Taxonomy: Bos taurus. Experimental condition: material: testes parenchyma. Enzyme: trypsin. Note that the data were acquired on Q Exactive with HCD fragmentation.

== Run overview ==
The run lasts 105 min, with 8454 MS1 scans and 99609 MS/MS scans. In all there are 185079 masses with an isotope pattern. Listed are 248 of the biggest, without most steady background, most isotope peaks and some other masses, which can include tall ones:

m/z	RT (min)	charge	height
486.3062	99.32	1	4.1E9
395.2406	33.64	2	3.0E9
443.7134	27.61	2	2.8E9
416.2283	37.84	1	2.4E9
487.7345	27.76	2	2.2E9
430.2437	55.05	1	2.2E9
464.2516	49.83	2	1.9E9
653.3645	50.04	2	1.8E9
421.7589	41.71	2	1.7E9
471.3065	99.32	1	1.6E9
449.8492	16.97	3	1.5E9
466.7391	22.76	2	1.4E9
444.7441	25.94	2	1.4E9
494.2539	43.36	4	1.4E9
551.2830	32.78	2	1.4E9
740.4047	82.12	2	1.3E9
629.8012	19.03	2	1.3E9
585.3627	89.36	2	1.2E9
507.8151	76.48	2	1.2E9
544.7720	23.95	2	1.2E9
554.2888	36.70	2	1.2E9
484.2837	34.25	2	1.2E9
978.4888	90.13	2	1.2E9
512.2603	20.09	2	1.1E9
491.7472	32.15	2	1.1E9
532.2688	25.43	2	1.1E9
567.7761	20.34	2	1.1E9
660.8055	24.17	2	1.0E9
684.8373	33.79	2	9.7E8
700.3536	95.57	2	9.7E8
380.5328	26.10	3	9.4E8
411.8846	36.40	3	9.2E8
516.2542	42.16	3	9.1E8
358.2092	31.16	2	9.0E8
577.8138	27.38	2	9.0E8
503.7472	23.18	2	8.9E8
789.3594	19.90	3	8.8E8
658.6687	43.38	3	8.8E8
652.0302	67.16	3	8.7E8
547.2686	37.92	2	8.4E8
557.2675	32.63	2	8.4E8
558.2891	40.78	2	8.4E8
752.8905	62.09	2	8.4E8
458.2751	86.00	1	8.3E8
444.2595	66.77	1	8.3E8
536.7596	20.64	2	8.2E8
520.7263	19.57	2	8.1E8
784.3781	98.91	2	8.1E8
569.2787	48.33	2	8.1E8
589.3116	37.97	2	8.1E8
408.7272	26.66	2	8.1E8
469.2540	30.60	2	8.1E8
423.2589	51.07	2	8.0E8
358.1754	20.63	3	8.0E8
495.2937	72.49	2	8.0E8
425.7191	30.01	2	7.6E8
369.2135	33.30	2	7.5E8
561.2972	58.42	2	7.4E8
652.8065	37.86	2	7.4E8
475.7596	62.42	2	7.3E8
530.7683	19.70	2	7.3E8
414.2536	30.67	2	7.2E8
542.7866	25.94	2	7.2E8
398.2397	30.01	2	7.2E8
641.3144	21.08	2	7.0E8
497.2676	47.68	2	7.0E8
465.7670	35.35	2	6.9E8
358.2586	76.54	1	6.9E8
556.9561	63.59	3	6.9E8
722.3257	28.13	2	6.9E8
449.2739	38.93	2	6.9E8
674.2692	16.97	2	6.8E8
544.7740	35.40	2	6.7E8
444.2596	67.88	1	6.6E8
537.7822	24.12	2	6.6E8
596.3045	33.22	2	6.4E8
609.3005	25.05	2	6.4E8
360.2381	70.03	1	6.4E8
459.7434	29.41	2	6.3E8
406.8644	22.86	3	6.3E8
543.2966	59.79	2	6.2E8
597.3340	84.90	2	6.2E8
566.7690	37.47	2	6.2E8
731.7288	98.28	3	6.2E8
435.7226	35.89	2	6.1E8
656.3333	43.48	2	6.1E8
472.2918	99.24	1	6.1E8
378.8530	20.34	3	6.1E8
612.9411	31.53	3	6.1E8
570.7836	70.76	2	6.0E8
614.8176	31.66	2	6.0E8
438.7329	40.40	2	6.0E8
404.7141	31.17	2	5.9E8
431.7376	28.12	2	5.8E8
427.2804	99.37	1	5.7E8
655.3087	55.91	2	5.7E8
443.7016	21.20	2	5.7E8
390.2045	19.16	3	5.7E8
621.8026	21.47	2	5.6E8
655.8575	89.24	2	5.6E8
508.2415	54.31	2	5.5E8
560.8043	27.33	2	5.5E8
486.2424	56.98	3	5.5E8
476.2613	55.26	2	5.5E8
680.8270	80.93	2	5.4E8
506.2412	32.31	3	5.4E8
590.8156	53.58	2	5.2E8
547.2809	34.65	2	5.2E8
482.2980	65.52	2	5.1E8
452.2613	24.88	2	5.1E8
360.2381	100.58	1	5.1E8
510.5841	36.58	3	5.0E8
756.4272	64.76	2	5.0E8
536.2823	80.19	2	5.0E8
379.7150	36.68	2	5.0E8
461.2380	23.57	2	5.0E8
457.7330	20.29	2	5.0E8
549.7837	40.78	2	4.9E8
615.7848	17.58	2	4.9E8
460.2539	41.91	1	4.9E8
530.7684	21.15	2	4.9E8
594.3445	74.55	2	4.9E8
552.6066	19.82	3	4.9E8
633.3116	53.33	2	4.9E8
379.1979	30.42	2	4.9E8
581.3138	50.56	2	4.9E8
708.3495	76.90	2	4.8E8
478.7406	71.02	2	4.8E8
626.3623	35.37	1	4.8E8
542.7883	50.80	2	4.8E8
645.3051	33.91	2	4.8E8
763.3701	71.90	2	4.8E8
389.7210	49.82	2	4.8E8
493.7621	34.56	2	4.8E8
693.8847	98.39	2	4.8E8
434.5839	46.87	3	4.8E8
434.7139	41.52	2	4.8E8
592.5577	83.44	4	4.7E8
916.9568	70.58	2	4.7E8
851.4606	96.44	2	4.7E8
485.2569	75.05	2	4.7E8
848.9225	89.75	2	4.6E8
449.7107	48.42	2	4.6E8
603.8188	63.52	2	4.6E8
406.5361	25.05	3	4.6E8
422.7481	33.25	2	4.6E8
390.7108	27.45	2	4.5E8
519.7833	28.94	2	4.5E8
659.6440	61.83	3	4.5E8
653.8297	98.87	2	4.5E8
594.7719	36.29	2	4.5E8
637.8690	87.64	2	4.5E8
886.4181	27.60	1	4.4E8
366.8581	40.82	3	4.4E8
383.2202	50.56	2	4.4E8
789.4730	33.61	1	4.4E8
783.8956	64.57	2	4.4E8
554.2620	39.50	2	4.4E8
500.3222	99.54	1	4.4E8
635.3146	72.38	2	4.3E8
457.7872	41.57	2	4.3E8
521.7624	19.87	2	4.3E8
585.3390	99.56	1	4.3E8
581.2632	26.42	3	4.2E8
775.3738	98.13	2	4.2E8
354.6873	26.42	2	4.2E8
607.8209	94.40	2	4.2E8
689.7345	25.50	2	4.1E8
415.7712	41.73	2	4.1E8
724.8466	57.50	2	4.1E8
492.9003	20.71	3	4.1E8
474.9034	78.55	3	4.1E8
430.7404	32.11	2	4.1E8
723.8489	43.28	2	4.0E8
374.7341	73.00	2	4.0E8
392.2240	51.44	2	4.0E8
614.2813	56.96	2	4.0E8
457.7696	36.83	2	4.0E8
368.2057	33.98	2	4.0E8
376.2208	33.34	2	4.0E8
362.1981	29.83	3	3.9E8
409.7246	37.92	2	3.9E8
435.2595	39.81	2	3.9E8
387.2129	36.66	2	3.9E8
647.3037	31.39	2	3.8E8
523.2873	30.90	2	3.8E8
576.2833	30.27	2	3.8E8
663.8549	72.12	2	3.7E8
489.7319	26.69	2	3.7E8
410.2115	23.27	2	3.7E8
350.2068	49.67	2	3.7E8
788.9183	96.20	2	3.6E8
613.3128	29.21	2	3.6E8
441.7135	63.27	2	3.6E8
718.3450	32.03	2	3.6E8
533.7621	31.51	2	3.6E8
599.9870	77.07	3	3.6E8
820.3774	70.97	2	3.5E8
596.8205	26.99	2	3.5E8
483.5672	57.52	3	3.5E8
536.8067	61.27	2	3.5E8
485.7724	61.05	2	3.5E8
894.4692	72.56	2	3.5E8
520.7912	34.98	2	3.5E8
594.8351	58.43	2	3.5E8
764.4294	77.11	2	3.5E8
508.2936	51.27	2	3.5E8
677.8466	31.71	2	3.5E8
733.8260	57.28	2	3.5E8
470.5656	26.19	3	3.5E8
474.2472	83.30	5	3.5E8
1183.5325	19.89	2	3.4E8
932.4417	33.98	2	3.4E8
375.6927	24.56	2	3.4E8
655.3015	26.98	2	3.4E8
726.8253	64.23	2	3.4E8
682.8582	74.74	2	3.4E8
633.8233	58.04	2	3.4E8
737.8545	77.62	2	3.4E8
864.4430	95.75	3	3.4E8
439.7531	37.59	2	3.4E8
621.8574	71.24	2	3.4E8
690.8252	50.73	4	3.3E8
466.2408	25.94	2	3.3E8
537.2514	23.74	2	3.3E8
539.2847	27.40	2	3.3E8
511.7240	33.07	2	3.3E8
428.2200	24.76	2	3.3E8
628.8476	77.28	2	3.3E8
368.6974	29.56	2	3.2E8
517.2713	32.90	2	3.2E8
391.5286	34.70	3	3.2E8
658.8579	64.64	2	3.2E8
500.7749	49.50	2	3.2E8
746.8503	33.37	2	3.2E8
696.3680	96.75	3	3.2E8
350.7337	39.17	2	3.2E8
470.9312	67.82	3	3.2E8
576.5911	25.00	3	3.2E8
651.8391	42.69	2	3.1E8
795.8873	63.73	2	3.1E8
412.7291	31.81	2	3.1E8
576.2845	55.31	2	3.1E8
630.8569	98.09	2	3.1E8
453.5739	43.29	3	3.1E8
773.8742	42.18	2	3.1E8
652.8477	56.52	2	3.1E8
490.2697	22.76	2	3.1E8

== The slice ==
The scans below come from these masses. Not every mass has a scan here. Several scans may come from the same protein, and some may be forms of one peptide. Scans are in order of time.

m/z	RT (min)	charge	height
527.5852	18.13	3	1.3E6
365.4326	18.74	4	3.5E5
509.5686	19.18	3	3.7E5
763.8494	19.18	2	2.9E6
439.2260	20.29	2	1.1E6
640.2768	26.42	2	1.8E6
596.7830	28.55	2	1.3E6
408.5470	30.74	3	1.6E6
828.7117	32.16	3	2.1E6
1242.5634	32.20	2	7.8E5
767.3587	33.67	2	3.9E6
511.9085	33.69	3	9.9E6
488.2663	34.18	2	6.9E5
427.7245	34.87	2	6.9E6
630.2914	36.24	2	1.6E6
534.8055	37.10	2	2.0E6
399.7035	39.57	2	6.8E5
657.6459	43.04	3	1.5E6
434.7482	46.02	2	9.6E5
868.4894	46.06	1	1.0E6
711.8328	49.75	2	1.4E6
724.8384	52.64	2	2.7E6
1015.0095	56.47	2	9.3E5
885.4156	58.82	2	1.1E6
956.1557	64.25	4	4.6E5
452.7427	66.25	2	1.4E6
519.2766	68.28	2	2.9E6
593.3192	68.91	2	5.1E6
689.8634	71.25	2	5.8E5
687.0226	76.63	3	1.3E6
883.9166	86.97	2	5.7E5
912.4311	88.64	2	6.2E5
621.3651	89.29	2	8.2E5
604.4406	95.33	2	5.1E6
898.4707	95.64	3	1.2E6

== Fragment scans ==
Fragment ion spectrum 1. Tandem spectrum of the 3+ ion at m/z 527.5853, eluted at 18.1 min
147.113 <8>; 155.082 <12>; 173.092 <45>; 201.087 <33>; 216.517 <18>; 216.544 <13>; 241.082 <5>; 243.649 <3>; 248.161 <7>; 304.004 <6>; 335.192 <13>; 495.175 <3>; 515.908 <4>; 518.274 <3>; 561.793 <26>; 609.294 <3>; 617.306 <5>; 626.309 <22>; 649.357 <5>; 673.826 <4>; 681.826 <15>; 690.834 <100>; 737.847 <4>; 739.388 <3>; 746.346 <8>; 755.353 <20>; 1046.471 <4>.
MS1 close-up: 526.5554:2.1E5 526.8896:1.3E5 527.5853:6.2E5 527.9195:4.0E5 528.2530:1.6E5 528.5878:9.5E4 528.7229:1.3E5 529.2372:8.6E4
Interpreted peaks:
147.11: y(1)
173.09: a(2)
201.09: b(2)
248.16: y(2)
335.19: y(3)
518.27: y(9)++
561.79: y(10)++
617.31: y(11)-H2O++
626.31: y(11)++
649.36: y(6)
681.83: y(12)-H2O++
690.83: y(12)++
746.35: y(13)-H2O++
755.35: y(13)++
Best candidate: AEEESRTENSLSTK (0.99)
Protein: GIGYF2 protein (GIGYF2, A7MB14)

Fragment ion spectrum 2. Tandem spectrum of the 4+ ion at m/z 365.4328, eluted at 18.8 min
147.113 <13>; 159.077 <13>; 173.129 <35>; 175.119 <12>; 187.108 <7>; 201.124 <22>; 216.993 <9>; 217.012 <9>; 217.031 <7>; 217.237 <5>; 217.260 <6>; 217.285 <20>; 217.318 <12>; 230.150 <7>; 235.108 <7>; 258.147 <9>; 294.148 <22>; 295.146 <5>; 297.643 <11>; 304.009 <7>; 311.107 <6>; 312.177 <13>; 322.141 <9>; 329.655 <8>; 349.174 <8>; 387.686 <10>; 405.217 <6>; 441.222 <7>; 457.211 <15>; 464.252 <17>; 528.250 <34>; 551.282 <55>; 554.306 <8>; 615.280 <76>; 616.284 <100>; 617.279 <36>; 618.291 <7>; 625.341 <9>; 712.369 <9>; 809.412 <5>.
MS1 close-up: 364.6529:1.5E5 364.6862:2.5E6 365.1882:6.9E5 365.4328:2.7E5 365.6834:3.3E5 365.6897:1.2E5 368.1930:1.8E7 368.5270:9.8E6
Interpreted peaks:
159.08: b(2)
175.12: y(1)
312.18: y(2)
405.22: y(7)++
441.22: y(3)
554.31: y(4)
625.34: y(5)
712.37: y(6)
Best candidate: SAPEHQPSALEHR (0.90)
Protein: Catalase (CAT, P00432)

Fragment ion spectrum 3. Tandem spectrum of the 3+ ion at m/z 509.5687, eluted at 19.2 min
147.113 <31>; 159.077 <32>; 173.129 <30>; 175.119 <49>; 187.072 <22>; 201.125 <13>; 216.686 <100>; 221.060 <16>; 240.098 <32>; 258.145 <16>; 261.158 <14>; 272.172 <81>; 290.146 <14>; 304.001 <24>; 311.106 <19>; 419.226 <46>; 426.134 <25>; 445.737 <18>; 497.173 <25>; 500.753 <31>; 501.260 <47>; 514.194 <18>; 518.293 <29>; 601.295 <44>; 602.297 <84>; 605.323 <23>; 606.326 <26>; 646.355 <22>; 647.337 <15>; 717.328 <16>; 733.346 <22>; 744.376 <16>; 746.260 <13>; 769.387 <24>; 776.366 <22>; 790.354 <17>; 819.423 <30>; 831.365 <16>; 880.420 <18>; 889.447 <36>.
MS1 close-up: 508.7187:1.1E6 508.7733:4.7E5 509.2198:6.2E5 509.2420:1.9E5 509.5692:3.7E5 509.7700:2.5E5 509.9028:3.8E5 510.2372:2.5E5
Interpreted peaks:
147.11: y(1)
258.15: VGT internal
261.16: y(2)
311.11: b(2)
419.23: y(4)
426.13: b(3)
497.17: b(4)
501.26: y(5)-NH3
518.29: y(5)
646.36: y(6)
Best candidate: M[+15.9949]YDAQQQQVGTNK (0.99)
Protein: Prolow-density lipoprotein receptor-related protein 1 (LRP1, E1BGJ0)

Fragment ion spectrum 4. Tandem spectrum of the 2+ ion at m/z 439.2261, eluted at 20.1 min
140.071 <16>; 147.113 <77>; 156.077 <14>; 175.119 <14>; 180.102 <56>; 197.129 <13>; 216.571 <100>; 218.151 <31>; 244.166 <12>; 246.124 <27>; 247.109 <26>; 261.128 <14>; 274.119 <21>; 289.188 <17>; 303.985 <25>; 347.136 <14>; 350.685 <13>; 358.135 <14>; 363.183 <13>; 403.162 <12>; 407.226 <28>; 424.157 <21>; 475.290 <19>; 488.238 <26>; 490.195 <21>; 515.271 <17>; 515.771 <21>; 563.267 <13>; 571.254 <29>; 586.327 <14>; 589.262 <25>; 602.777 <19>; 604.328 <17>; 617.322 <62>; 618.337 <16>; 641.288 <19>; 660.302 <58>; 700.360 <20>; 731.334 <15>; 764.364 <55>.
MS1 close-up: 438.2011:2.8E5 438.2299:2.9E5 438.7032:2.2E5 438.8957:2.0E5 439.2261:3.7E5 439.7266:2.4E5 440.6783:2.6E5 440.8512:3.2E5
Interpreted peaks:
147.11: y(1)
218.15: y(2)
246.12: a(2)
274.12: b(2)
403.16: b(3)
475.29: y(4)
586.33: y(5)-H2O
604.33: y(5)
660.30: b(5)
731.33: b(6)
Best candidate: C[+57.0215]LEEKAK (0.75)
Protein: Geminin coiled-coil domain containing (GMNC, A0AAA9TA07), if the peptide is right

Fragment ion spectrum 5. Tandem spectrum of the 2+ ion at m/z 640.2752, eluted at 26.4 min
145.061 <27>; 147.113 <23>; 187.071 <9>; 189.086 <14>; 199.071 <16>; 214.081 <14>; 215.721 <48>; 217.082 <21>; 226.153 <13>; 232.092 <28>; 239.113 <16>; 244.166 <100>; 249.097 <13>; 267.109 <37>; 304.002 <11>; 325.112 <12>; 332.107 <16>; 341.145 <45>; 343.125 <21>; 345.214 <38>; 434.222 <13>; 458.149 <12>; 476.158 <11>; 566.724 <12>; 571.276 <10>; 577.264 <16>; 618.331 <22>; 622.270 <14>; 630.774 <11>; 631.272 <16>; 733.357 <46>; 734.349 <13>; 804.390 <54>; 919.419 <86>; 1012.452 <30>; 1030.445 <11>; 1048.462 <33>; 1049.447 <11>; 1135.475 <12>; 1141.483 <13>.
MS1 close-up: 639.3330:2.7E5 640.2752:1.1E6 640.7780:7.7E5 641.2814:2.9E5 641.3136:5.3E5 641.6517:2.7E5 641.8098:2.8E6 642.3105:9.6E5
Interpreted peaks:
145.06: b(2)
147.11: y(1)
187.07: DA internal
189.09: SE-CO internal
199.07: SE-H2O internal
214.08: b(3)-H2O
217.08: SE internal
226.15: y(2)-H2O
232.09: b(3)
244.17: y(2)
332.11: SED internal
343.13: b(4)-H2O
345.21: y(3)
458.15: b(5)-H2O
476.16: b(5)
618.33: y(5)
631.27: prec-H2O++
733.36: y(6)
804.39: y(7)
919.42: y(8)
1030.45: y(9)-H2O
1048.46: y(9)
Best candidate: SGSEDADC[+57.0215]LTPK (0.99)
Protein: La-related protein 7 (LARP7, A0A3Q1LP50)

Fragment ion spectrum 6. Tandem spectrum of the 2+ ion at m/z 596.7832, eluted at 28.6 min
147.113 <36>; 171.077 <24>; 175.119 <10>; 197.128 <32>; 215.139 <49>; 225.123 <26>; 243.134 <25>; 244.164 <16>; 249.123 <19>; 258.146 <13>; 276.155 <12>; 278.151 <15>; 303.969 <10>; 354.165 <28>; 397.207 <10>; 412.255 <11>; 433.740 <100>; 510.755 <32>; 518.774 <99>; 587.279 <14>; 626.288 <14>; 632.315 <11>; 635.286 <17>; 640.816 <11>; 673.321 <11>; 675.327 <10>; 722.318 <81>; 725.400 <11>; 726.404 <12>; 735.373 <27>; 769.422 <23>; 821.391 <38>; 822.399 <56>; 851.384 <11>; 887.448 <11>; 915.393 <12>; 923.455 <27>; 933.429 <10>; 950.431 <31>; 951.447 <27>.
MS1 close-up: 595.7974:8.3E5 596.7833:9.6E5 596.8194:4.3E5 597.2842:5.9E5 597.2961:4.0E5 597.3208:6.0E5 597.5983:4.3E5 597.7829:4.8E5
Interpreted peaks:
147.11: y(1)
215.14: a(2)
225.12: b(2)-H2O
243.13: b(2)
258.15: y(2)-H2O
276.16: y(2)
354.17: b(3)-H2O
635.29: y(5)
722.32: y(6)
821.39: y(7)
950.43: y(8)
Best candidate: ELEVSTEEEK (0.99)
Protein: La-related protein 7 (LARP7, A0A3Q1LP50)

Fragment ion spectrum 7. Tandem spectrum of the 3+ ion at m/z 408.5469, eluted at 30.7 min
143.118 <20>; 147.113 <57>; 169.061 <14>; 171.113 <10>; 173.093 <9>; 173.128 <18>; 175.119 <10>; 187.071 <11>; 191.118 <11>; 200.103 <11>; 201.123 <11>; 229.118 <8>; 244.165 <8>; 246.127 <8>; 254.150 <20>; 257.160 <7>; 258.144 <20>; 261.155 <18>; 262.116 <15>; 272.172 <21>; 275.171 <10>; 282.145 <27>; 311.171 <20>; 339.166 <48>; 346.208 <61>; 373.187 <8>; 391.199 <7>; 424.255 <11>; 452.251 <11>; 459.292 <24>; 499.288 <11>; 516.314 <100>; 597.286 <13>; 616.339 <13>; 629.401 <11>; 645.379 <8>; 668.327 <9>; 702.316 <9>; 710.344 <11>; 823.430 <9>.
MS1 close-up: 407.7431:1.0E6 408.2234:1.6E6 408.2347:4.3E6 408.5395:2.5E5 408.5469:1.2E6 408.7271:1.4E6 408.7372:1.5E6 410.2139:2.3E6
Interpreted peaks:
147.11: y(1)
173.09: b(2)
244.17: a(3)
254.15: b(3)-H2O
710.34: y(5)
823.43: y(6)
Best candidate: ATVELYEDRK (0.90)
Protein: Protein-serine/threonine kinase (PDK3, A6QLG3)

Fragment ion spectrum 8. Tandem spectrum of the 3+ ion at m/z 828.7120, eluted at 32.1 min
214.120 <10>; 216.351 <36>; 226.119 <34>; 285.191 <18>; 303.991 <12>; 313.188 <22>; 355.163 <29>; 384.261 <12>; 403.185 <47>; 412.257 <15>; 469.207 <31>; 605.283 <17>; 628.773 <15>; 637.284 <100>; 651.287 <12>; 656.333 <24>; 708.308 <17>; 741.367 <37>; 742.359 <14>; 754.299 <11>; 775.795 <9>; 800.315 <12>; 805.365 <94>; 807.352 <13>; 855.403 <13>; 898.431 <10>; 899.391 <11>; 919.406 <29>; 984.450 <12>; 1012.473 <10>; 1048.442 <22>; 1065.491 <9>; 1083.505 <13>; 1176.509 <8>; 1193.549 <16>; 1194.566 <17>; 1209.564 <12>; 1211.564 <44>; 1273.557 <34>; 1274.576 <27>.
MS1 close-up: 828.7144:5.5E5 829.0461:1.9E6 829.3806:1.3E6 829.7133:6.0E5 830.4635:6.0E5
Interpreted peaks:
214.12: b(3)
226.12: QP internal
285.19: a(4)
313.19: b(4)
355.16: PQE internal
384.26: a(5)
403.19: y(8)++
412.26: b(5)
469.21: PQEN internal
605.28: y(12)-CH4SO++
628.77: y(12)-NH3++
637.28: y(12)++
651.29: y(6)
708.31: y(7)
741.37: y(8)-CH4SO
805.37: y(8)
855.40: y(9)-CH4SO
898.43: b(10)
919.41: y(9)
984.45: y(10)-CH4SO
1012.47: b(12)
1048.44: y(10)
1065.49: b(13)-H2O
1083.51: b(13)
1176.51: y(11)
1193.55: b(14)-H2O
1209.56: y(12)-CH4SO
1211.56: b(14)
1273.56: y(12)
Best candidate: GVGVVGEQGDGGAQPQENPGGSQGM[+15.9949]R (0.99)
Protein: Fetal and adult testis-expressed transcript protein homolog (FATE1, Q95LA0)

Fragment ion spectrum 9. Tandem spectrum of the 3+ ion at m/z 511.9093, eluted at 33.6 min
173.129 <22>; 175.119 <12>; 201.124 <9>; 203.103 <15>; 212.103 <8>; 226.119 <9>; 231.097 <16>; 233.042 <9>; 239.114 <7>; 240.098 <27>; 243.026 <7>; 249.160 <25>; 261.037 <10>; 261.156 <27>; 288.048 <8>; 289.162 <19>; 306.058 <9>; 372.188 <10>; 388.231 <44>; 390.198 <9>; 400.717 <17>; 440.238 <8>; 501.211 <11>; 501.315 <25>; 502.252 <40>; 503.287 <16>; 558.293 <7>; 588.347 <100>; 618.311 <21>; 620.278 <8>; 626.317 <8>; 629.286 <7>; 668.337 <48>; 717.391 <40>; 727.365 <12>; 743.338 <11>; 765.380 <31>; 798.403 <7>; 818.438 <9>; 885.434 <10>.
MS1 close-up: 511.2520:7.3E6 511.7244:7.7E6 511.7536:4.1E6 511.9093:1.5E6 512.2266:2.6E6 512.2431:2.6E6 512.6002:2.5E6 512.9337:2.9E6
Interpreted peaks:
175.12: y(1)
249.16: a(2)
440.24: y(3)
620.28: y(10)-H2O++
626.32: y(4)
629.29: y(10)++
727.37: y(5)
798.40: y(6)
885.43: y(7)
Best candidate: YLEDQSATWHQR (0.90)
Protein: Fetal and adult testis-expressed transcript protein homolog (FATE1, Q95LA0)
Likely also present: QQFDLENK/2 at m/z 511.25, with y(2) 261.16, y(3) 390.20, y(4) 503.29, y(5) 618.31, y(6) 765.38

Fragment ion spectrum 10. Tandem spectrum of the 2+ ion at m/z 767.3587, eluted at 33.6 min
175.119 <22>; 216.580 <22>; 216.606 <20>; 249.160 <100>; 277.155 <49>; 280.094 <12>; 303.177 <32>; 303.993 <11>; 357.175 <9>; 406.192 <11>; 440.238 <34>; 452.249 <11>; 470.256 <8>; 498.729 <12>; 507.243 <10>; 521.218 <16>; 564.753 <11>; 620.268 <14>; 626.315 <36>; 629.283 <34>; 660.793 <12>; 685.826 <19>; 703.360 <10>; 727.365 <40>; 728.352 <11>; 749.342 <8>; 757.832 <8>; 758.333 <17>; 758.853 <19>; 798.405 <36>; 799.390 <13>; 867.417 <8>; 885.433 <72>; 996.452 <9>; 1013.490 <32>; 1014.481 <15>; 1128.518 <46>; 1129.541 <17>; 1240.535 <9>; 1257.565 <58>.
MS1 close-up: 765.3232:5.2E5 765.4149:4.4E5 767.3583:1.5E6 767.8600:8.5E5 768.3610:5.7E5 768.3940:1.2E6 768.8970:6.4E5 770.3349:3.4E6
Same neutral mass as scan 9, at another charge and at about the same time. Shared peaks include that scan's y(1), y(3), y(4), y(5), y(6), y(7) and y(10)++.
Interpreted peaks:
175.12: y(1)
249.16: a(2)
277.16: b(2)
303.18: y(2)
406.19: b(3)
440.24: y(3)
498.73: y(8)-NH3++
507.24: y(8)++
521.22: b(4)
626.32: y(4)
629.28: y(10)++
685.83: y(11)++
727.37: y(5)
758.85: prec-NH3++
798.41: y(6)
867.42: y(7)-H2O
885.43: y(7)
996.45: y(8)-NH3
1013.49: y(8)
1128.52: y(9)
1240.54: y(10)-NH3
1257.57: y(10)
Best candidate: YLEDQSATWHQR (0.99)
Protein: Fetal and adult testis-expressed transcript protein homolog (FATE1, Q95LA0)

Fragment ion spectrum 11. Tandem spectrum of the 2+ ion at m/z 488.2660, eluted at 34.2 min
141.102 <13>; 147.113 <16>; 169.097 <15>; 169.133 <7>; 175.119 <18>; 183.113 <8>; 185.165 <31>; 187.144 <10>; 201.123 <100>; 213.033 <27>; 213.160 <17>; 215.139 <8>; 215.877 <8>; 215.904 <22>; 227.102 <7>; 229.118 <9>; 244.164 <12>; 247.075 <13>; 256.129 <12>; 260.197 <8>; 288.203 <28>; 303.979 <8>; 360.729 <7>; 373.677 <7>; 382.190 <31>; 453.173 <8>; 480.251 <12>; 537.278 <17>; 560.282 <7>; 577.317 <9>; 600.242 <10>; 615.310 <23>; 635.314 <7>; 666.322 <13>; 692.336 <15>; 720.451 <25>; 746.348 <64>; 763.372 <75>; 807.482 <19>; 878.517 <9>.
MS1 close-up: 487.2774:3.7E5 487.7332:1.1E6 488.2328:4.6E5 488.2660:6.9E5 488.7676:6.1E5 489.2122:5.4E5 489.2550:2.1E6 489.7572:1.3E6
Interpreted peaks:
175.12: y(1)
185.17: a(2)
213.16: b(2)
373.68: y(7)-NH3++
382.19: y(7)++
635.31: y(5)
692.34: y(6)
746.35: y(7)-NH3
763.37: y(7)
Best candidate: VLAGPYEAR (0.98)
Protein: protein-tyrosine-phosphatase (PTPRV, A0AAA9S7W5)

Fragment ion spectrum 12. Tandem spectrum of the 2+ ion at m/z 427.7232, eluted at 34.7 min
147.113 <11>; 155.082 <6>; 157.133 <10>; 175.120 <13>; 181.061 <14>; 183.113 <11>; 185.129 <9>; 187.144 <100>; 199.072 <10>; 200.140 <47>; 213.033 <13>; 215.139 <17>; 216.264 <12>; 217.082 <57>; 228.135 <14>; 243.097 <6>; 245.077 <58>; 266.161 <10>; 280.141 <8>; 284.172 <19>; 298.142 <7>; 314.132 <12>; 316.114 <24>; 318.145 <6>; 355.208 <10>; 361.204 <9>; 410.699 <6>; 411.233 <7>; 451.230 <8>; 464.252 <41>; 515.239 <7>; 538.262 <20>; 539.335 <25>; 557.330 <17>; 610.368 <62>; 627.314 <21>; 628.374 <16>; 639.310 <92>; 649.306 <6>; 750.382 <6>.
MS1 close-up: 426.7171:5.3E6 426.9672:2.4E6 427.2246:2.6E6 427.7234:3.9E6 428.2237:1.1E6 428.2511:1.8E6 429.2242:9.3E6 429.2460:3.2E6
Interpreted peaks:
147.11: y(1)
200.14: a(2)
228.14: b(2)
464.25: y(4)
627.31: y(5)
Best candidate: NLYPGYK (0.98)
Protein: Guanine deaminase (GDA, A0AAA9S969)

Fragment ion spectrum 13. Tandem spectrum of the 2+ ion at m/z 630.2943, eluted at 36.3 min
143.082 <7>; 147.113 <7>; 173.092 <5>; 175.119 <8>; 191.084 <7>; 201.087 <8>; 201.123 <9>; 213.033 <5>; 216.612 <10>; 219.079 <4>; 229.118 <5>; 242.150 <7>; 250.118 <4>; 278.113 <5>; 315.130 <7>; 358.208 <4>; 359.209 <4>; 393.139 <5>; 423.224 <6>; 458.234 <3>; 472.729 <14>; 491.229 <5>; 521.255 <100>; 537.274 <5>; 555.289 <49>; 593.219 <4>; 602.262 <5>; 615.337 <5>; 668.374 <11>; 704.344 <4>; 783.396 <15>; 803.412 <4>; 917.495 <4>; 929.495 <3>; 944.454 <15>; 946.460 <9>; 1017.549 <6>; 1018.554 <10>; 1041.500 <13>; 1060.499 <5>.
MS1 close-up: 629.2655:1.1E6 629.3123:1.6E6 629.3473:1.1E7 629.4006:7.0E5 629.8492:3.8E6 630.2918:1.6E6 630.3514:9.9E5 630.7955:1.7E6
Interpreted peaks:
147.11: y(1)
191.08: a(2)
201.12: LD-CO internal
219.08: b(2)
229.12: LD internal
423.22: PPLD internal
472.73: y(8)++
491.23: y(4)
521.26: y(9)++
602.26: y(5)-NH3
944.45: y(8)
1041.50: y(9)
Best candidate: SMPPLDQPSC[+57.0215]K (0.90)
Protein: Endophilin-A2 (SH3GL1, Q2KJA1)
Likely also present: AENYDIPPADR/2 at m/z 630.80, with y(1) 175.12, b(2) 201.09, b(3) 315.13, y(4) 458.23, y(5) 555.29, b(5) 593.22, y(6) 668.37, y(7) 783.40, y(8) 946.46, y(9) 1060.50

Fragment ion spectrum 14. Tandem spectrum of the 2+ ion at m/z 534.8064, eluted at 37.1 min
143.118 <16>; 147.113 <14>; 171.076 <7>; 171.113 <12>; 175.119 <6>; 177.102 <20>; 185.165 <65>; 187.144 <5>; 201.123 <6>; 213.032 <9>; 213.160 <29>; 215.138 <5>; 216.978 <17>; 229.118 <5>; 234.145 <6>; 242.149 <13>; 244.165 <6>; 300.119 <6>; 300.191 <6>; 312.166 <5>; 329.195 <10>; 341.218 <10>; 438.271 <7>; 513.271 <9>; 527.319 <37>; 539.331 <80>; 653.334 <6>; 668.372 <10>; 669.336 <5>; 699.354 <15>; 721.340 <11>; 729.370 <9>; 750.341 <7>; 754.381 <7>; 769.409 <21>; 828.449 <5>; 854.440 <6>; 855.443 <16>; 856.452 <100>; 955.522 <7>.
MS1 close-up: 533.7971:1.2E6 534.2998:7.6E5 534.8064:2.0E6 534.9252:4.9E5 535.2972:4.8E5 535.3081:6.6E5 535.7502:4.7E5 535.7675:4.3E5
Interpreted peaks:
175.12: y(1)
185.17: a(2)
213.16: b(2)
300.19: b(3)
312.17: y(3)-NH3
329.20: y(3)
539.33: y(5)
668.37: y(6)
856.45: y(8)
955.52: y(9)
Best candidate: IVSTEPLPGR (0.99)
Protein: La-related protein 7 (LARP7, A0A3Q1LP50)

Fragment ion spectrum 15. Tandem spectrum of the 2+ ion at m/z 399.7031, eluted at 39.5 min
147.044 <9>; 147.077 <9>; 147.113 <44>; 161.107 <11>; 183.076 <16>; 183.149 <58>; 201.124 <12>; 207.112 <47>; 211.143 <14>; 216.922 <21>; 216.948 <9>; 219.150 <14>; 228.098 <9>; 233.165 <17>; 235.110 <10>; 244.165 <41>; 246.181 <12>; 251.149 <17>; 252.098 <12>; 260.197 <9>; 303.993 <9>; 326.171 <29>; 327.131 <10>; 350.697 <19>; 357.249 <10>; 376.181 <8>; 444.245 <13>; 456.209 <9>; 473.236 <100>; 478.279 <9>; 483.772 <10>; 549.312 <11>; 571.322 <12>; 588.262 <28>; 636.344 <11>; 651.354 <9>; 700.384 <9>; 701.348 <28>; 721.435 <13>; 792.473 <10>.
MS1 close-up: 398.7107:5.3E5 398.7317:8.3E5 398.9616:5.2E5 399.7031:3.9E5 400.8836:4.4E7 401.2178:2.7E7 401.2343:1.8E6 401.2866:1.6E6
Interpreted peaks:
147.11: y(1)
183.15: a(2)
211.14: b(2)
326.17: b(3)
327.13: DPN internal
376.18: y(3)
456.21: y(4)-NH3
473.24: y(4)
588.26: y(5)
701.35: y(6)
Best candidate: PLDPNDK (0.98)
Protein: Prolow-density lipoprotein receptor-related protein 1 (LRP1, E1BGJ0)

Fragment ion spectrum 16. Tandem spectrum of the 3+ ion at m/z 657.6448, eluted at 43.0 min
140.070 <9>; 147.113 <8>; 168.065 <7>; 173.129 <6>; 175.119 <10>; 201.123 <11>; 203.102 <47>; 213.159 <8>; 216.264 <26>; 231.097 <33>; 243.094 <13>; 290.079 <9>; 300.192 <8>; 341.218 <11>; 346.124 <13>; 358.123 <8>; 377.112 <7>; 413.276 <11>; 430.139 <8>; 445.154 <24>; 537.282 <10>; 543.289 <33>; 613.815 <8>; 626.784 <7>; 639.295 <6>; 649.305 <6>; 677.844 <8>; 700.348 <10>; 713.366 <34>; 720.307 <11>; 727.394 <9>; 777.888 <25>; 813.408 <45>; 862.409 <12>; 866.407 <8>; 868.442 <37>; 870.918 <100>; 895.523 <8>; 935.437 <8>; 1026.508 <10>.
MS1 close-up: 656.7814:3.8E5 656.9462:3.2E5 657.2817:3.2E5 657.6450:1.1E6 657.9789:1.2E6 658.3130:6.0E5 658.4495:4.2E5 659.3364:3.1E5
Interpreted peaks:
175.12: y(1)
203.10: a(2)
231.10: b(2)
346.12: b(3)
445.15: EDAE internal
537.28: y(4)
613.82: y(9)++
677.84: y(10)++
700.35: y(5)
713.37: y(11)++
777.89: y(12)++
813.41: y(13)++
862.41: y(14)-NH3++
870.92: y(14)++
935.44: y(15)++
Best candidate: TEDAEAQREQLYFQSR (0.99)
Protein: UPF0449 protein C19orf25 homolog (Q1LZF3)

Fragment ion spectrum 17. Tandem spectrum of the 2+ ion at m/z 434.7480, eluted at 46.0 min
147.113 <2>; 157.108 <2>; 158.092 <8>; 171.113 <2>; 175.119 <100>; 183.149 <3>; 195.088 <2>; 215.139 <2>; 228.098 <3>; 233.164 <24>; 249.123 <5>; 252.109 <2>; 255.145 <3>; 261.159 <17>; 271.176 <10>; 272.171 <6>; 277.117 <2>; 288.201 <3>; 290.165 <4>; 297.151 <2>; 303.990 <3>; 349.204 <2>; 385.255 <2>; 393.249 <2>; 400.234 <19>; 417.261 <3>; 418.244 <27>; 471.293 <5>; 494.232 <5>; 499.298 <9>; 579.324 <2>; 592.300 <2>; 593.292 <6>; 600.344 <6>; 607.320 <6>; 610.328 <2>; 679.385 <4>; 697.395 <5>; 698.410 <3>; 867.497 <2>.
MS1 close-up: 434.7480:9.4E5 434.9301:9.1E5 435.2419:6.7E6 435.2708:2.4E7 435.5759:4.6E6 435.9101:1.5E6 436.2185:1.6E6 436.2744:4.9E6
Interpreted peaks:
147.11: y(1)
228.10: b(3)
471.29: y(4)
698.41: y(7)
Best candidate: [+42.0106]-AGGAVPNLK (0.90)
Protein: Fetal and adult testis-expressed transcript protein homolog (FATE1, Q95LA0)

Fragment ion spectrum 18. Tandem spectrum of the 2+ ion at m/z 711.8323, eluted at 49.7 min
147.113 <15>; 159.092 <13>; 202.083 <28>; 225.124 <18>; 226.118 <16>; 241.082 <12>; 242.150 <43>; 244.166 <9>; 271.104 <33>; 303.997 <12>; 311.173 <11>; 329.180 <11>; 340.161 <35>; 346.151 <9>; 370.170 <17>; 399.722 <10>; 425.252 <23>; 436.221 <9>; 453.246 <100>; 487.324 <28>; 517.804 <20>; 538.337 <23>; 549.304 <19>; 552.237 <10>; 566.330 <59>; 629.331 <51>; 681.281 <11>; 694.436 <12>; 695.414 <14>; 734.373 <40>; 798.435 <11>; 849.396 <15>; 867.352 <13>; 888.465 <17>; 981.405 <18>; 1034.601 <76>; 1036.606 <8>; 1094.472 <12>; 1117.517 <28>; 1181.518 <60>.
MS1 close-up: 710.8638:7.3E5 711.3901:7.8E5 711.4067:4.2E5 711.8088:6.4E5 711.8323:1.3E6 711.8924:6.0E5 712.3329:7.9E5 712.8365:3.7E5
Interpreted peaks:
147.11: y(1)
159.09: W immonium
225.12: b(2)-NH3
242.15: b(2)
311.17: b(3)-H2O
329.18: b(3)
552.24: y(4)
681.28: y(5)
867.35: y(6)
981.41: y(7)
1094.47: y(8)
1117.52: y(9)-CH4SO
1181.52: y(9)
Best candidate: IQSLNWEEM[+15.9949]EK (0.99)
Protein: Proteasome assembly chaperone 2 (PSMG2, Q2NL24)

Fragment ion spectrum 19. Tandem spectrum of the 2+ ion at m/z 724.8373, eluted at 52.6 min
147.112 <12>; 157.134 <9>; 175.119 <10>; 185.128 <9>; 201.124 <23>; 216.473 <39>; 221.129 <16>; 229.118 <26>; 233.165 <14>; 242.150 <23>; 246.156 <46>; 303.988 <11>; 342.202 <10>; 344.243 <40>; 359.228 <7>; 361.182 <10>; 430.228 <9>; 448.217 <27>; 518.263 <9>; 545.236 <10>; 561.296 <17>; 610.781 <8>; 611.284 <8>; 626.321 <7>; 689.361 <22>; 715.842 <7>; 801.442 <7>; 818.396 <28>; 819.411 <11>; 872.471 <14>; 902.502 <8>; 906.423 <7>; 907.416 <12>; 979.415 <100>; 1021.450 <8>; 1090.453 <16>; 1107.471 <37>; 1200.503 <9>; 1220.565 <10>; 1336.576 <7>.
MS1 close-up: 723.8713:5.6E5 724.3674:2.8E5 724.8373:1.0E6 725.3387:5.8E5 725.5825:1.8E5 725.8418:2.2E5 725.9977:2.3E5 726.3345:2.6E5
Interpreted peaks:
175.12: y(1)
201.12: a(2)
229.12: b(2)
242.15: QL internal
246.16: y(2)
342.20: b(3)
361.18: y(3)
448.22: y(4)
545.24: y(9)-H2O++
561.30: y(5)
610.78: y(10)++
611.28: y(10)++ M+1
689.36: y(6)
818.40: y(7)
1090.45: y(9)-NH3
1107.47: y(9)
1220.57: y(10)
Best candidate: LDIQ[+0.9840]C[+57.0215]EQLSDAR (0.40); LDIQC[+57.0215]EQ[+0.9840]LSDAR (0.35)
Protein: Ribonuclease inhibitor (RNH1, A0AAA9SSX1), if the peptide is right

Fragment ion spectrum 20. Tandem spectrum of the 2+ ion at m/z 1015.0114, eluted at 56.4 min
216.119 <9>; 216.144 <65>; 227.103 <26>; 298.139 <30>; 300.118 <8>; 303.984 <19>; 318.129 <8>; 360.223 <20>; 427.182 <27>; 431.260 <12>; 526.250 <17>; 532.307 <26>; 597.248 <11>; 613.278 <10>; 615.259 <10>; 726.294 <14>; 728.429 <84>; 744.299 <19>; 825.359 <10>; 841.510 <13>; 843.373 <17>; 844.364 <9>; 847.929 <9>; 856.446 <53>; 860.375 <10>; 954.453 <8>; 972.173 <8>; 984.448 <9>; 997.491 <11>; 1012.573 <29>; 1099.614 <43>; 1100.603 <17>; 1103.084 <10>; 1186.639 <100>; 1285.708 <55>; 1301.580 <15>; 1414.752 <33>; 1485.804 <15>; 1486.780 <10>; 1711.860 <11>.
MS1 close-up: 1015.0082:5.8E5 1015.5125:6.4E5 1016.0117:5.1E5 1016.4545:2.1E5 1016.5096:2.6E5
Interpreted peaks:
227.10: EP internal
298.14: PEA internal
300.12: b(3)-H2O
318.13: b(3)
360.22: y(3)
427.18: EPEA internal
431.26: y(4)
526.25: PEAEV internal
532.31: y(5)
597.25: b(6)-H2O
613.28: PEAEVS internal
615.26: b(6)
726.29: b(7)-H2O
728.43: y(7)
744.30: b(7)
825.36: b(8)-H2O
841.51: y(8)
843.37: b(8)
847.93: y(17)-NH3++
856.45: y(17)++
1012.57: y(10)
1099.61: y(11)
1186.64: y(12)
1285.71: y(13)
1301.58: b(13)
1414.75: y(14)
1485.80: y(15)
1711.86: y(17)
Best candidate: TSEPEAEVSSGNLPVTANVK (0.99)
Protein: Erbin (ERBIN, E1BKT3)

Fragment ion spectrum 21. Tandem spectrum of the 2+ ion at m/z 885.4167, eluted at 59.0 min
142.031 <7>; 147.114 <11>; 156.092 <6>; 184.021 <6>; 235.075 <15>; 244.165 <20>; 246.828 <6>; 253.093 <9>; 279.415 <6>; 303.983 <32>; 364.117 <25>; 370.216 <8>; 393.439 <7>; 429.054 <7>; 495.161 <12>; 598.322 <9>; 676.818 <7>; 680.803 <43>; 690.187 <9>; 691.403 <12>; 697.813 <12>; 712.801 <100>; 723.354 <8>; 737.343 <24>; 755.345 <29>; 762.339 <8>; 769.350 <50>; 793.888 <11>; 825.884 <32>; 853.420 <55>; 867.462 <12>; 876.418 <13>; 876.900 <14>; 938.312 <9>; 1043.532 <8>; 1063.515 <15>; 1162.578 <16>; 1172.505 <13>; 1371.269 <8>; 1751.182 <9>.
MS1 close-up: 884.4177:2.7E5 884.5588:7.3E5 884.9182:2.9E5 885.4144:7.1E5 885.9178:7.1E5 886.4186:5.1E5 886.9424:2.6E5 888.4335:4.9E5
Interpreted peaks:
235.08: b(2)
253.09: HD internal
364.12: b(3)
495.16: b(4)
598.32: y(5)
712.80: b(12)++
769.35: b(13)++
825.88: b(14)++
853.42: prec-CH4SO++
876.42: prec-H2O++
876.90: prec-NH3++
1063.52: y(9)
1162.58: y(10)
1172.51: b(10)
Best candidate: SM[+15.9949]EMLVEHQAHDILT (0.99)
Protein: 26S proteasome non-ATPase regulatory subunit 13 (PSMD13, Q5E964)

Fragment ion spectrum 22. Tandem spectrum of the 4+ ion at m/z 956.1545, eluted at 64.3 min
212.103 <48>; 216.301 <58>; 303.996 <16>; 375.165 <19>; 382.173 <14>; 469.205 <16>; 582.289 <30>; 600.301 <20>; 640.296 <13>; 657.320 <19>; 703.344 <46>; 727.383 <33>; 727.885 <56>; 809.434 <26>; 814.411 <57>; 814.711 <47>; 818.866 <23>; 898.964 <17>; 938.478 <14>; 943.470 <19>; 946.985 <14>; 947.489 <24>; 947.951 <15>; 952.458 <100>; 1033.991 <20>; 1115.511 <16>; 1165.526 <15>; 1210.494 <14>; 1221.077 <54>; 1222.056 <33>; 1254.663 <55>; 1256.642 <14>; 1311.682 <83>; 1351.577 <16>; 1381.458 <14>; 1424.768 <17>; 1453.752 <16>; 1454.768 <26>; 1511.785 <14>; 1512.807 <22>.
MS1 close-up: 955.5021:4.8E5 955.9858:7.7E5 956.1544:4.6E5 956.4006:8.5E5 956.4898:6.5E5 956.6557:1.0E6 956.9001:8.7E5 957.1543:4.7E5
Interpreted peaks:
809.43: y(7)
952.46: y(17)++
1033.99: y(18)++
1115.51: y(19)++
1221.08: y(21)++
1381.46: b(13)
Best candidate: DGPM[+15.9949]C[+57.0215]MMDNQGGAPNYYPNSFSAPEHQPSALEHR (0.20); DGPMC[+57.0215]M[+15.9949]MDNQGGAPNYYPNSFSAPEHQPSALEHR (0.20); DGPMC[+57.0215]MM[+15.9949]DNQGGAPNYYPNSFSAPEHQPSALEHR (0.20)
Protein: Catalase (CAT, P00432), if the peptide is right

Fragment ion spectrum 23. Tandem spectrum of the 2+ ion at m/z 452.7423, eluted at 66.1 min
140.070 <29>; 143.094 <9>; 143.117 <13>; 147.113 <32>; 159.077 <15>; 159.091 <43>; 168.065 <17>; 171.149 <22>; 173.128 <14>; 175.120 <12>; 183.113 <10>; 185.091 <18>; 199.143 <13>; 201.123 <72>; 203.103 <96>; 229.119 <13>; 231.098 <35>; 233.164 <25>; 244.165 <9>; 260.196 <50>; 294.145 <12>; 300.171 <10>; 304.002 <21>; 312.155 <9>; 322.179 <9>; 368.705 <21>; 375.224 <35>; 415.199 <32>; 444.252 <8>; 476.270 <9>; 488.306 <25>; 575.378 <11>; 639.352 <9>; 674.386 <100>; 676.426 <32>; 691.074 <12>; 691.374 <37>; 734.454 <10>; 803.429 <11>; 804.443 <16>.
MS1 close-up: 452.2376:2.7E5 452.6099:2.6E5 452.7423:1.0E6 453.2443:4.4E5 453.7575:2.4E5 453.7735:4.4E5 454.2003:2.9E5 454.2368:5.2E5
Interpreted peaks:
147.11: y(1)
159.09: W immonium
201.12: LD-CO internal
203.10: a(2)
229.12: LD internal
231.10: b(2)
260.20: y(2)
300.17: WL internal
375.22: y(3)
415.20: WLD internal
488.31: y(4)
674.39: y(5)
803.43: y(6)
Best candidate: TEWLDLK (0.99)
Protein: La-related protein 7 (LARP7, A0A3Q1LP50)

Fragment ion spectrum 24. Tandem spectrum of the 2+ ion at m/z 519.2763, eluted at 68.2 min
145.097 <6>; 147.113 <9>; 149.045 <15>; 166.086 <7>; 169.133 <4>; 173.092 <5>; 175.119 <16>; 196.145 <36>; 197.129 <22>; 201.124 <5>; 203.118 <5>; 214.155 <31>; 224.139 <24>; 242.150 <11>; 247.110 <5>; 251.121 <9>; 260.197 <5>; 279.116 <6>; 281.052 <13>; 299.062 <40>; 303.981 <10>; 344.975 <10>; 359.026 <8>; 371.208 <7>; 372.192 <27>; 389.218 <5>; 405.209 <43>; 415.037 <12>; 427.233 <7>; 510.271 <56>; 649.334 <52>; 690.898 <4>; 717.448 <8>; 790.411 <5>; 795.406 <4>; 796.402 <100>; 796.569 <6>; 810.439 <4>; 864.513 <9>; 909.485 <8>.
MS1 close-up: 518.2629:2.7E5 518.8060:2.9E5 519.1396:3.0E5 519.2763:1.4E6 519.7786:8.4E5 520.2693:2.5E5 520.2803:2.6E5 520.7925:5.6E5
Interpreted peaks:
175.12: y(1)
214.16: a(2)
224.14: b(2)-H2O
242.15: b(2)
251.12: FM-CO internal
279.12: FM internal
371.21: b(3)-H2O
372.19: b(3)-NH3
389.22: b(3)
405.21: y(3)
510.27: prec-H2O++
649.33: y(5)
796.40: y(6)
909.49: y(7)
Best candidate: QLFMITER (0.99)
Protein: Fetal and adult testis-expressed transcript protein homolog (FATE1, Q95LA0)

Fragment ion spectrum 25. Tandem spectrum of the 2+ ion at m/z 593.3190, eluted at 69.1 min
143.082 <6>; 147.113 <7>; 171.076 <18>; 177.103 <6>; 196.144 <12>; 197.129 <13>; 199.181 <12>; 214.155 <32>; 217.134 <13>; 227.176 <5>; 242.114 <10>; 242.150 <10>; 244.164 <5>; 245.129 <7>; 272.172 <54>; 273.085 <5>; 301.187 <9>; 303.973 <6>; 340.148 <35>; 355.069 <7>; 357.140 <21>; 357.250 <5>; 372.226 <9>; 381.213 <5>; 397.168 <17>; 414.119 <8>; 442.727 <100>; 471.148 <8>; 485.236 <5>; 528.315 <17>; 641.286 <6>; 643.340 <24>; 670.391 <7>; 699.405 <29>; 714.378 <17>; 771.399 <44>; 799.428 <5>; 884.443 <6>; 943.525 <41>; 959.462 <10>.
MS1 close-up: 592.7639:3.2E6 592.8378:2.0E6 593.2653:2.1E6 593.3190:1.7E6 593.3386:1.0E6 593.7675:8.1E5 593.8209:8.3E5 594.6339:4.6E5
Interpreted peaks:
199.18: a(2)
227.18: b(2)
272.17: y(2)
670.39: y(6)
959.46: y(8)
Best candidate: LLC[+57.0215]EGLLDPR (0.90)
Protein: Ribonuclease inhibitor (RNH1, A0AAA9SSX1)

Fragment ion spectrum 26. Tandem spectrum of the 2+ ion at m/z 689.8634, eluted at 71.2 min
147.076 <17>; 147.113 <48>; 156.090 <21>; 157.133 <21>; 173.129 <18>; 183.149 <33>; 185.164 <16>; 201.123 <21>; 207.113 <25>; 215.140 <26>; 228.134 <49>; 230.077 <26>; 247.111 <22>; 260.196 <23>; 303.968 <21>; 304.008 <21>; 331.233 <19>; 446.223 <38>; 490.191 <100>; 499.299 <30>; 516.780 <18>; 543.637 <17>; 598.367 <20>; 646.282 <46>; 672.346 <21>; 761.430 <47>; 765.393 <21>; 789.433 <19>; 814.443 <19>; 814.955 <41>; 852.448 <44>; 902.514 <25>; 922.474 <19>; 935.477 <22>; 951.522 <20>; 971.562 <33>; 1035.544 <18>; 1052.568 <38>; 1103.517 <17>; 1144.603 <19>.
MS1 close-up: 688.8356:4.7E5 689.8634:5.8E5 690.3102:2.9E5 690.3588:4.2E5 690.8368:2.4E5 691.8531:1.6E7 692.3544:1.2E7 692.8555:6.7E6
Interpreted peaks:
147.11: y(1)
207.11: a(2)
260.20: y(2)
331.23: y(3)
789.43: y(7)
902.51: y(8)
1144.60: y(11)
Best candidate: FSGGQLEESLALK (0.99)
Protein: Methionine--tRNA ligase, cytoplasmic (MARS1, F1MDW1)

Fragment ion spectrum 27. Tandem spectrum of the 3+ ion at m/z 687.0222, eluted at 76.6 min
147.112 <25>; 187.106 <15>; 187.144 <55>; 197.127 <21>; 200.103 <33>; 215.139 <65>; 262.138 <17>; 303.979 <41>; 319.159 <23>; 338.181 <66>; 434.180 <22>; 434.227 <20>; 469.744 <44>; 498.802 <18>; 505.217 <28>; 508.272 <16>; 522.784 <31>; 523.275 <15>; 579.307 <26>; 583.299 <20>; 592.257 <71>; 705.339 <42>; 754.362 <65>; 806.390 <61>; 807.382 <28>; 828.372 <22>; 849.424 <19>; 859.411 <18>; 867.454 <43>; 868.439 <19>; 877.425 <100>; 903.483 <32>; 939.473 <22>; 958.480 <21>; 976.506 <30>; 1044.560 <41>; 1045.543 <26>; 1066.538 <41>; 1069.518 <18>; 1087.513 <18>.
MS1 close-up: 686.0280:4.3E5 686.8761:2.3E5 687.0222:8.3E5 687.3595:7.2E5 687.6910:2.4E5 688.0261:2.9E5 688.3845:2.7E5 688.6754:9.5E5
Interpreted peaks: no ion series assigned
Best candidate: none found

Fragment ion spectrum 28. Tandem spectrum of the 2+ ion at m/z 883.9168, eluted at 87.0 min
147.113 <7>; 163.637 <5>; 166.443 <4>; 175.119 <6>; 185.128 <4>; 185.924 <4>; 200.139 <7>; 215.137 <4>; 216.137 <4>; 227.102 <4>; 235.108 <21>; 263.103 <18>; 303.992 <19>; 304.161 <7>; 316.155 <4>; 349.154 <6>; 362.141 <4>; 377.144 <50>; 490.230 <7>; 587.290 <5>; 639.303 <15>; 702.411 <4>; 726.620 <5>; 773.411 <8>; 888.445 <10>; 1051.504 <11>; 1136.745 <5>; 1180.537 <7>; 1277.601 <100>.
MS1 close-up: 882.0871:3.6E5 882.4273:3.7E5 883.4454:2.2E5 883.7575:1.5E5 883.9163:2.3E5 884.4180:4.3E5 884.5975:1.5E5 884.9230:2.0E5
Interpreted peaks:
175.12: y(1)
227.10: PE internal
235.11: a(2)
263.10: b(2)
304.16: y(2)
349.15: a(3)
377.14: b(3)
490.23: b(4)
587.29: b(5)
639.30: y(10)++
773.41: y(6)
888.45: y(7)
1051.50: y(8)
1180.54: y(9)
1277.60: y(10)
Best candidate: DFNLPEYDLNIEER (0.99)
Protein: Erbin (ERBIN, E1BKT3)

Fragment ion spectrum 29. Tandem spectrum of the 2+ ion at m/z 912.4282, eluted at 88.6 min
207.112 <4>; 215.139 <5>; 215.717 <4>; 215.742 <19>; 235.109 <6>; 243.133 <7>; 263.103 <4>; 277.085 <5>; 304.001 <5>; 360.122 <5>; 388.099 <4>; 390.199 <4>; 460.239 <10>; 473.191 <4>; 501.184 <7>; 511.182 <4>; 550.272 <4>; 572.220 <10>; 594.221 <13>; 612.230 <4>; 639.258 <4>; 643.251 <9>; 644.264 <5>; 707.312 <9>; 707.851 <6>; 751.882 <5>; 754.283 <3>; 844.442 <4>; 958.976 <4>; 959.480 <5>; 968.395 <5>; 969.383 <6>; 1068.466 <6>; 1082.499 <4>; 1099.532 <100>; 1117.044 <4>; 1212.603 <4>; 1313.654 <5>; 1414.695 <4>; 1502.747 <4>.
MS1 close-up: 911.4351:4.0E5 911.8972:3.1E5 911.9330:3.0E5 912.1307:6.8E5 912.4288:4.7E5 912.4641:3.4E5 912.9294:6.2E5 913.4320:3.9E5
Interpreted peaks:
207.11: a(2)
215.14: TI internal
235.11: b(2)
277.09: EM[+15.9949] internal
511.18: b(4)
550.27: y(8)++
594.22: b(5)-H2O
612.23: b(5)
707.31: b(6)-H2O
1082.50: y(8)-NH3
1099.53: y(8)
1212.60: y(9)
1313.65: y(10)
Best candidate: SFEM[+15.9949]TIPQFQNFYR (0.90)
Protein: COMM domain-containing protein 6 (COMMD6, Q2KIY0)

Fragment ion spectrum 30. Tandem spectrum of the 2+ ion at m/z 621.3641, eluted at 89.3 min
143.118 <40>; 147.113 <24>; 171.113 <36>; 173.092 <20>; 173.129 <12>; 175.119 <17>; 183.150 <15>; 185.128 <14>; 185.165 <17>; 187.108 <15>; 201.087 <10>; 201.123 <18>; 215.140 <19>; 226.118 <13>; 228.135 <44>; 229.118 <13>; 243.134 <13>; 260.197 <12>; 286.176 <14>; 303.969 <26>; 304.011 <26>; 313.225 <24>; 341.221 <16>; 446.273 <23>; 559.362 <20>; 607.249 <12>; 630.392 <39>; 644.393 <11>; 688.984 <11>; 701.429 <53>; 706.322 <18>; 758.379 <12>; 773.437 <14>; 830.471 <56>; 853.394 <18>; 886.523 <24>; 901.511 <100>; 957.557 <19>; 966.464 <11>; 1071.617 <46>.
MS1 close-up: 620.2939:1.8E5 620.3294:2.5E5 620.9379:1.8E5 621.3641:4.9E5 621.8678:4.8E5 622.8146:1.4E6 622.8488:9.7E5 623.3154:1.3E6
Interpreted peaks:
143.12: a(2)
171.11: b(2)
173.09: AE-CO internal
173.13: LS-CO internal
175.12: y(1)
185.13: LA internal
201.09: AE internal
201.12: LS internal
228.14: b(3)
313.23: a(4)
341.22: b(4)
446.27: y(4)
559.36: y(5)
630.39: y(6)
701.43: y(7)
830.47: y(8)
901.51: y(9)
1071.62: y(11)
Best candidate: AVGLAEAALSLAR (0.99)
Protein: Chromosome 10 C14orf93 homolog (C10H14orf93, Q2T9R0)

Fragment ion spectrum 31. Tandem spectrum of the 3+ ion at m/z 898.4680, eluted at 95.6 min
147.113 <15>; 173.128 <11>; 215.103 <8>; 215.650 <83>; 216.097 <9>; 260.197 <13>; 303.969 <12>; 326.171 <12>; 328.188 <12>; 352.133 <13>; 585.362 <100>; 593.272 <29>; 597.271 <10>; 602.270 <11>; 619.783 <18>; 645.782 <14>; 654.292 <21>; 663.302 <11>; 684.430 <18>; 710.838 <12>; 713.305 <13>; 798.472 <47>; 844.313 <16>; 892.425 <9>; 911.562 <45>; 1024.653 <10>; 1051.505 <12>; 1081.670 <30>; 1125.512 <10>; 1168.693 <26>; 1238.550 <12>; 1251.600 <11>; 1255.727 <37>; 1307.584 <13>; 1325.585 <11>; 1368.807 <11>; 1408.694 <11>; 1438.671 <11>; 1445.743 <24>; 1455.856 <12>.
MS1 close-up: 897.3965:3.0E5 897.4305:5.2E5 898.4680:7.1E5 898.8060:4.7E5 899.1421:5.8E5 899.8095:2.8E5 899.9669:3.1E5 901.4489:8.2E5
Interpreted peaks:
147.11: y(1)
216.10: b(3)
260.20: y(2)
326.17: VPE internal
585.36: y(5)
619.78: b(12)++
654.29: b(13)-H2O++
663.30: b(13)++
684.43: y(6)
710.84: b(14)-H2O++
713.31: b(7)
798.47: y(7)
911.56: y(8)
1024.65: y(9)
1081.67: y(10)
1168.69: y(11)
1238.55: b(12)
1255.73: y(12)
1307.58: b(13)-H2O
1325.59: b(13)
1368.81: y(13)
1438.67: b(14)
1455.86: y(14)
Best candidate: GASISHC[+57.0215]PNSNLSLSSGLLNVPEVLK (0.99)
Protein: Guanine deaminase (GDA, A0AAA9S969)

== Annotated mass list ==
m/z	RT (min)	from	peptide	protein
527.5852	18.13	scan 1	AEEESRTENSLSTK	GIGYF2
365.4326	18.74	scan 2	SAPEHQPSALEHR	CAT
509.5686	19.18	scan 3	M[+15.9949]YDAQQQQVGTNK	LRP1
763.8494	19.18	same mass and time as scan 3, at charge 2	M[+15.9949]YDAQQQQVGTNK	LRP1
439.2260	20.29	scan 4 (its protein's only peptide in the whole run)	C[+57.0215]LEEKAK (uncertain)	GMNC, if the peptide is right (rests on one peptide)
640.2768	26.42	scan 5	SGSEDADC[+57.0215]LTPK	LARP7
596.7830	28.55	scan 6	ELEVSTEEEK	LARP7
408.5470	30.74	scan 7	ATVELYEDRK	PDK3
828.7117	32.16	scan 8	GVGVVGEQGDGGAQPQENPGGSQGM[+15.9949]R	FATE1
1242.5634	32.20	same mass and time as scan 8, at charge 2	GVGVVGEQGDGGAQPQENPGGSQGM[+15.9949]R	FATE1
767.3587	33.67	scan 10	YLEDQSATWHQR	FATE1
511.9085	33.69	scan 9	YLEDQSATWHQR	FATE1
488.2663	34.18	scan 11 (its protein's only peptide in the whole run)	VLAGPYEAR	PTPRV (rests on one peptide)
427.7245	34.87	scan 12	NLYPGYK	GDA
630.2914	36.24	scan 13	SMPPLDQPSC[+57.0215]K	SH3GL1
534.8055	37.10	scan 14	IVSTEPLPGR	LARP7
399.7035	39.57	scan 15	PLDPNDK	LRP1
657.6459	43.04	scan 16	TEDAEAQREQLYFQSR	UPF0449 protein C19orf25 homolog (Q1LZF3)
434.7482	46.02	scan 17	[+42.0106]-AGGAVPNLK	FATE1
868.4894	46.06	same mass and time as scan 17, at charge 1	[+42.0106]-AGGAVPNLK	FATE1
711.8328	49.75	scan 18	IQSLNWEEM[+15.9949]EK	PSMG2
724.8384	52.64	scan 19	LDIQ[+0.9840]C[+57.0215]EQLSDAR (only a guess)	RNH1, if the peptide is right
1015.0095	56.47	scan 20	TSEPEAEVSSGNLPVTANVK	ERBIN
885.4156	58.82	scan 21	SM[+15.9949]EMLVEHQAHDILT	PSMD13
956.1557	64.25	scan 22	DGPM[+15.9949]C[+57.0215]MMDNQGGAPNYYPNSFSAPEHQPSALEHR (only a guess)	CAT, if the peptide is right
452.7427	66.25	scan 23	TEWLDLK	LARP7
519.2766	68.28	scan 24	QLFMITER	FATE1
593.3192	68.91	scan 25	LLC[+57.0215]EGLLDPR	RNH1
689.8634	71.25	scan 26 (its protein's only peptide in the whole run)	FSGGQLEESLALK	MARS1 (rests on one peptide)
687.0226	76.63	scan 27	not assigned	-
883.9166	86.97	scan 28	DFNLPEYDLNIEER	ERBIN
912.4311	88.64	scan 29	SFEM[+15.9949]TIPQFQNFYR	COMMD6
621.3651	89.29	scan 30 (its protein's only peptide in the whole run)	AVGLAEAALSLAR	C10H14orf93 (rests on one peptide)
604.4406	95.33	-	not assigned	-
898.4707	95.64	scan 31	GASISHC[+57.0215]PNSNLSLSSGLLNVPEVLK	GDA

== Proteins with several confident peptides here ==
- Scans 3 and 15: 2 peptides of Prolow-density lipoprotein receptor-related protein 1 (LRP1, E1BGJ0). These scans cover residues 794-806 and 1905-1911 of its 4546 residues.
- Scans 5, 6, 14 and 23: 4 peptides of La-related protein 7 (LARP7, A0A3Q1LP50). These scans cover residues 295-306, 330-339, 379-385 and 455-464 of its 578 residues.
- Scans 8, 9, 10, 17 and 24: 4 peptides of Fetal and adult testis-expressed transcript protein homolog (FATE1, Q95LA0). These scans cover residues 2-10, 82-107, 137-144 and 147-158 of its 180 residues.
- Scans 12 and 31: 2 peptides of Guanine deaminase (GDA, A0AAA9S969). These scans cover residues 253-259 and 295-320 of its 454 residues.
- Scans 20 and 28: 2 peptides of Erbin (ERBIN, E1BKT3). These scans cover residues 561-580 and 727-740 of its 1460 residues.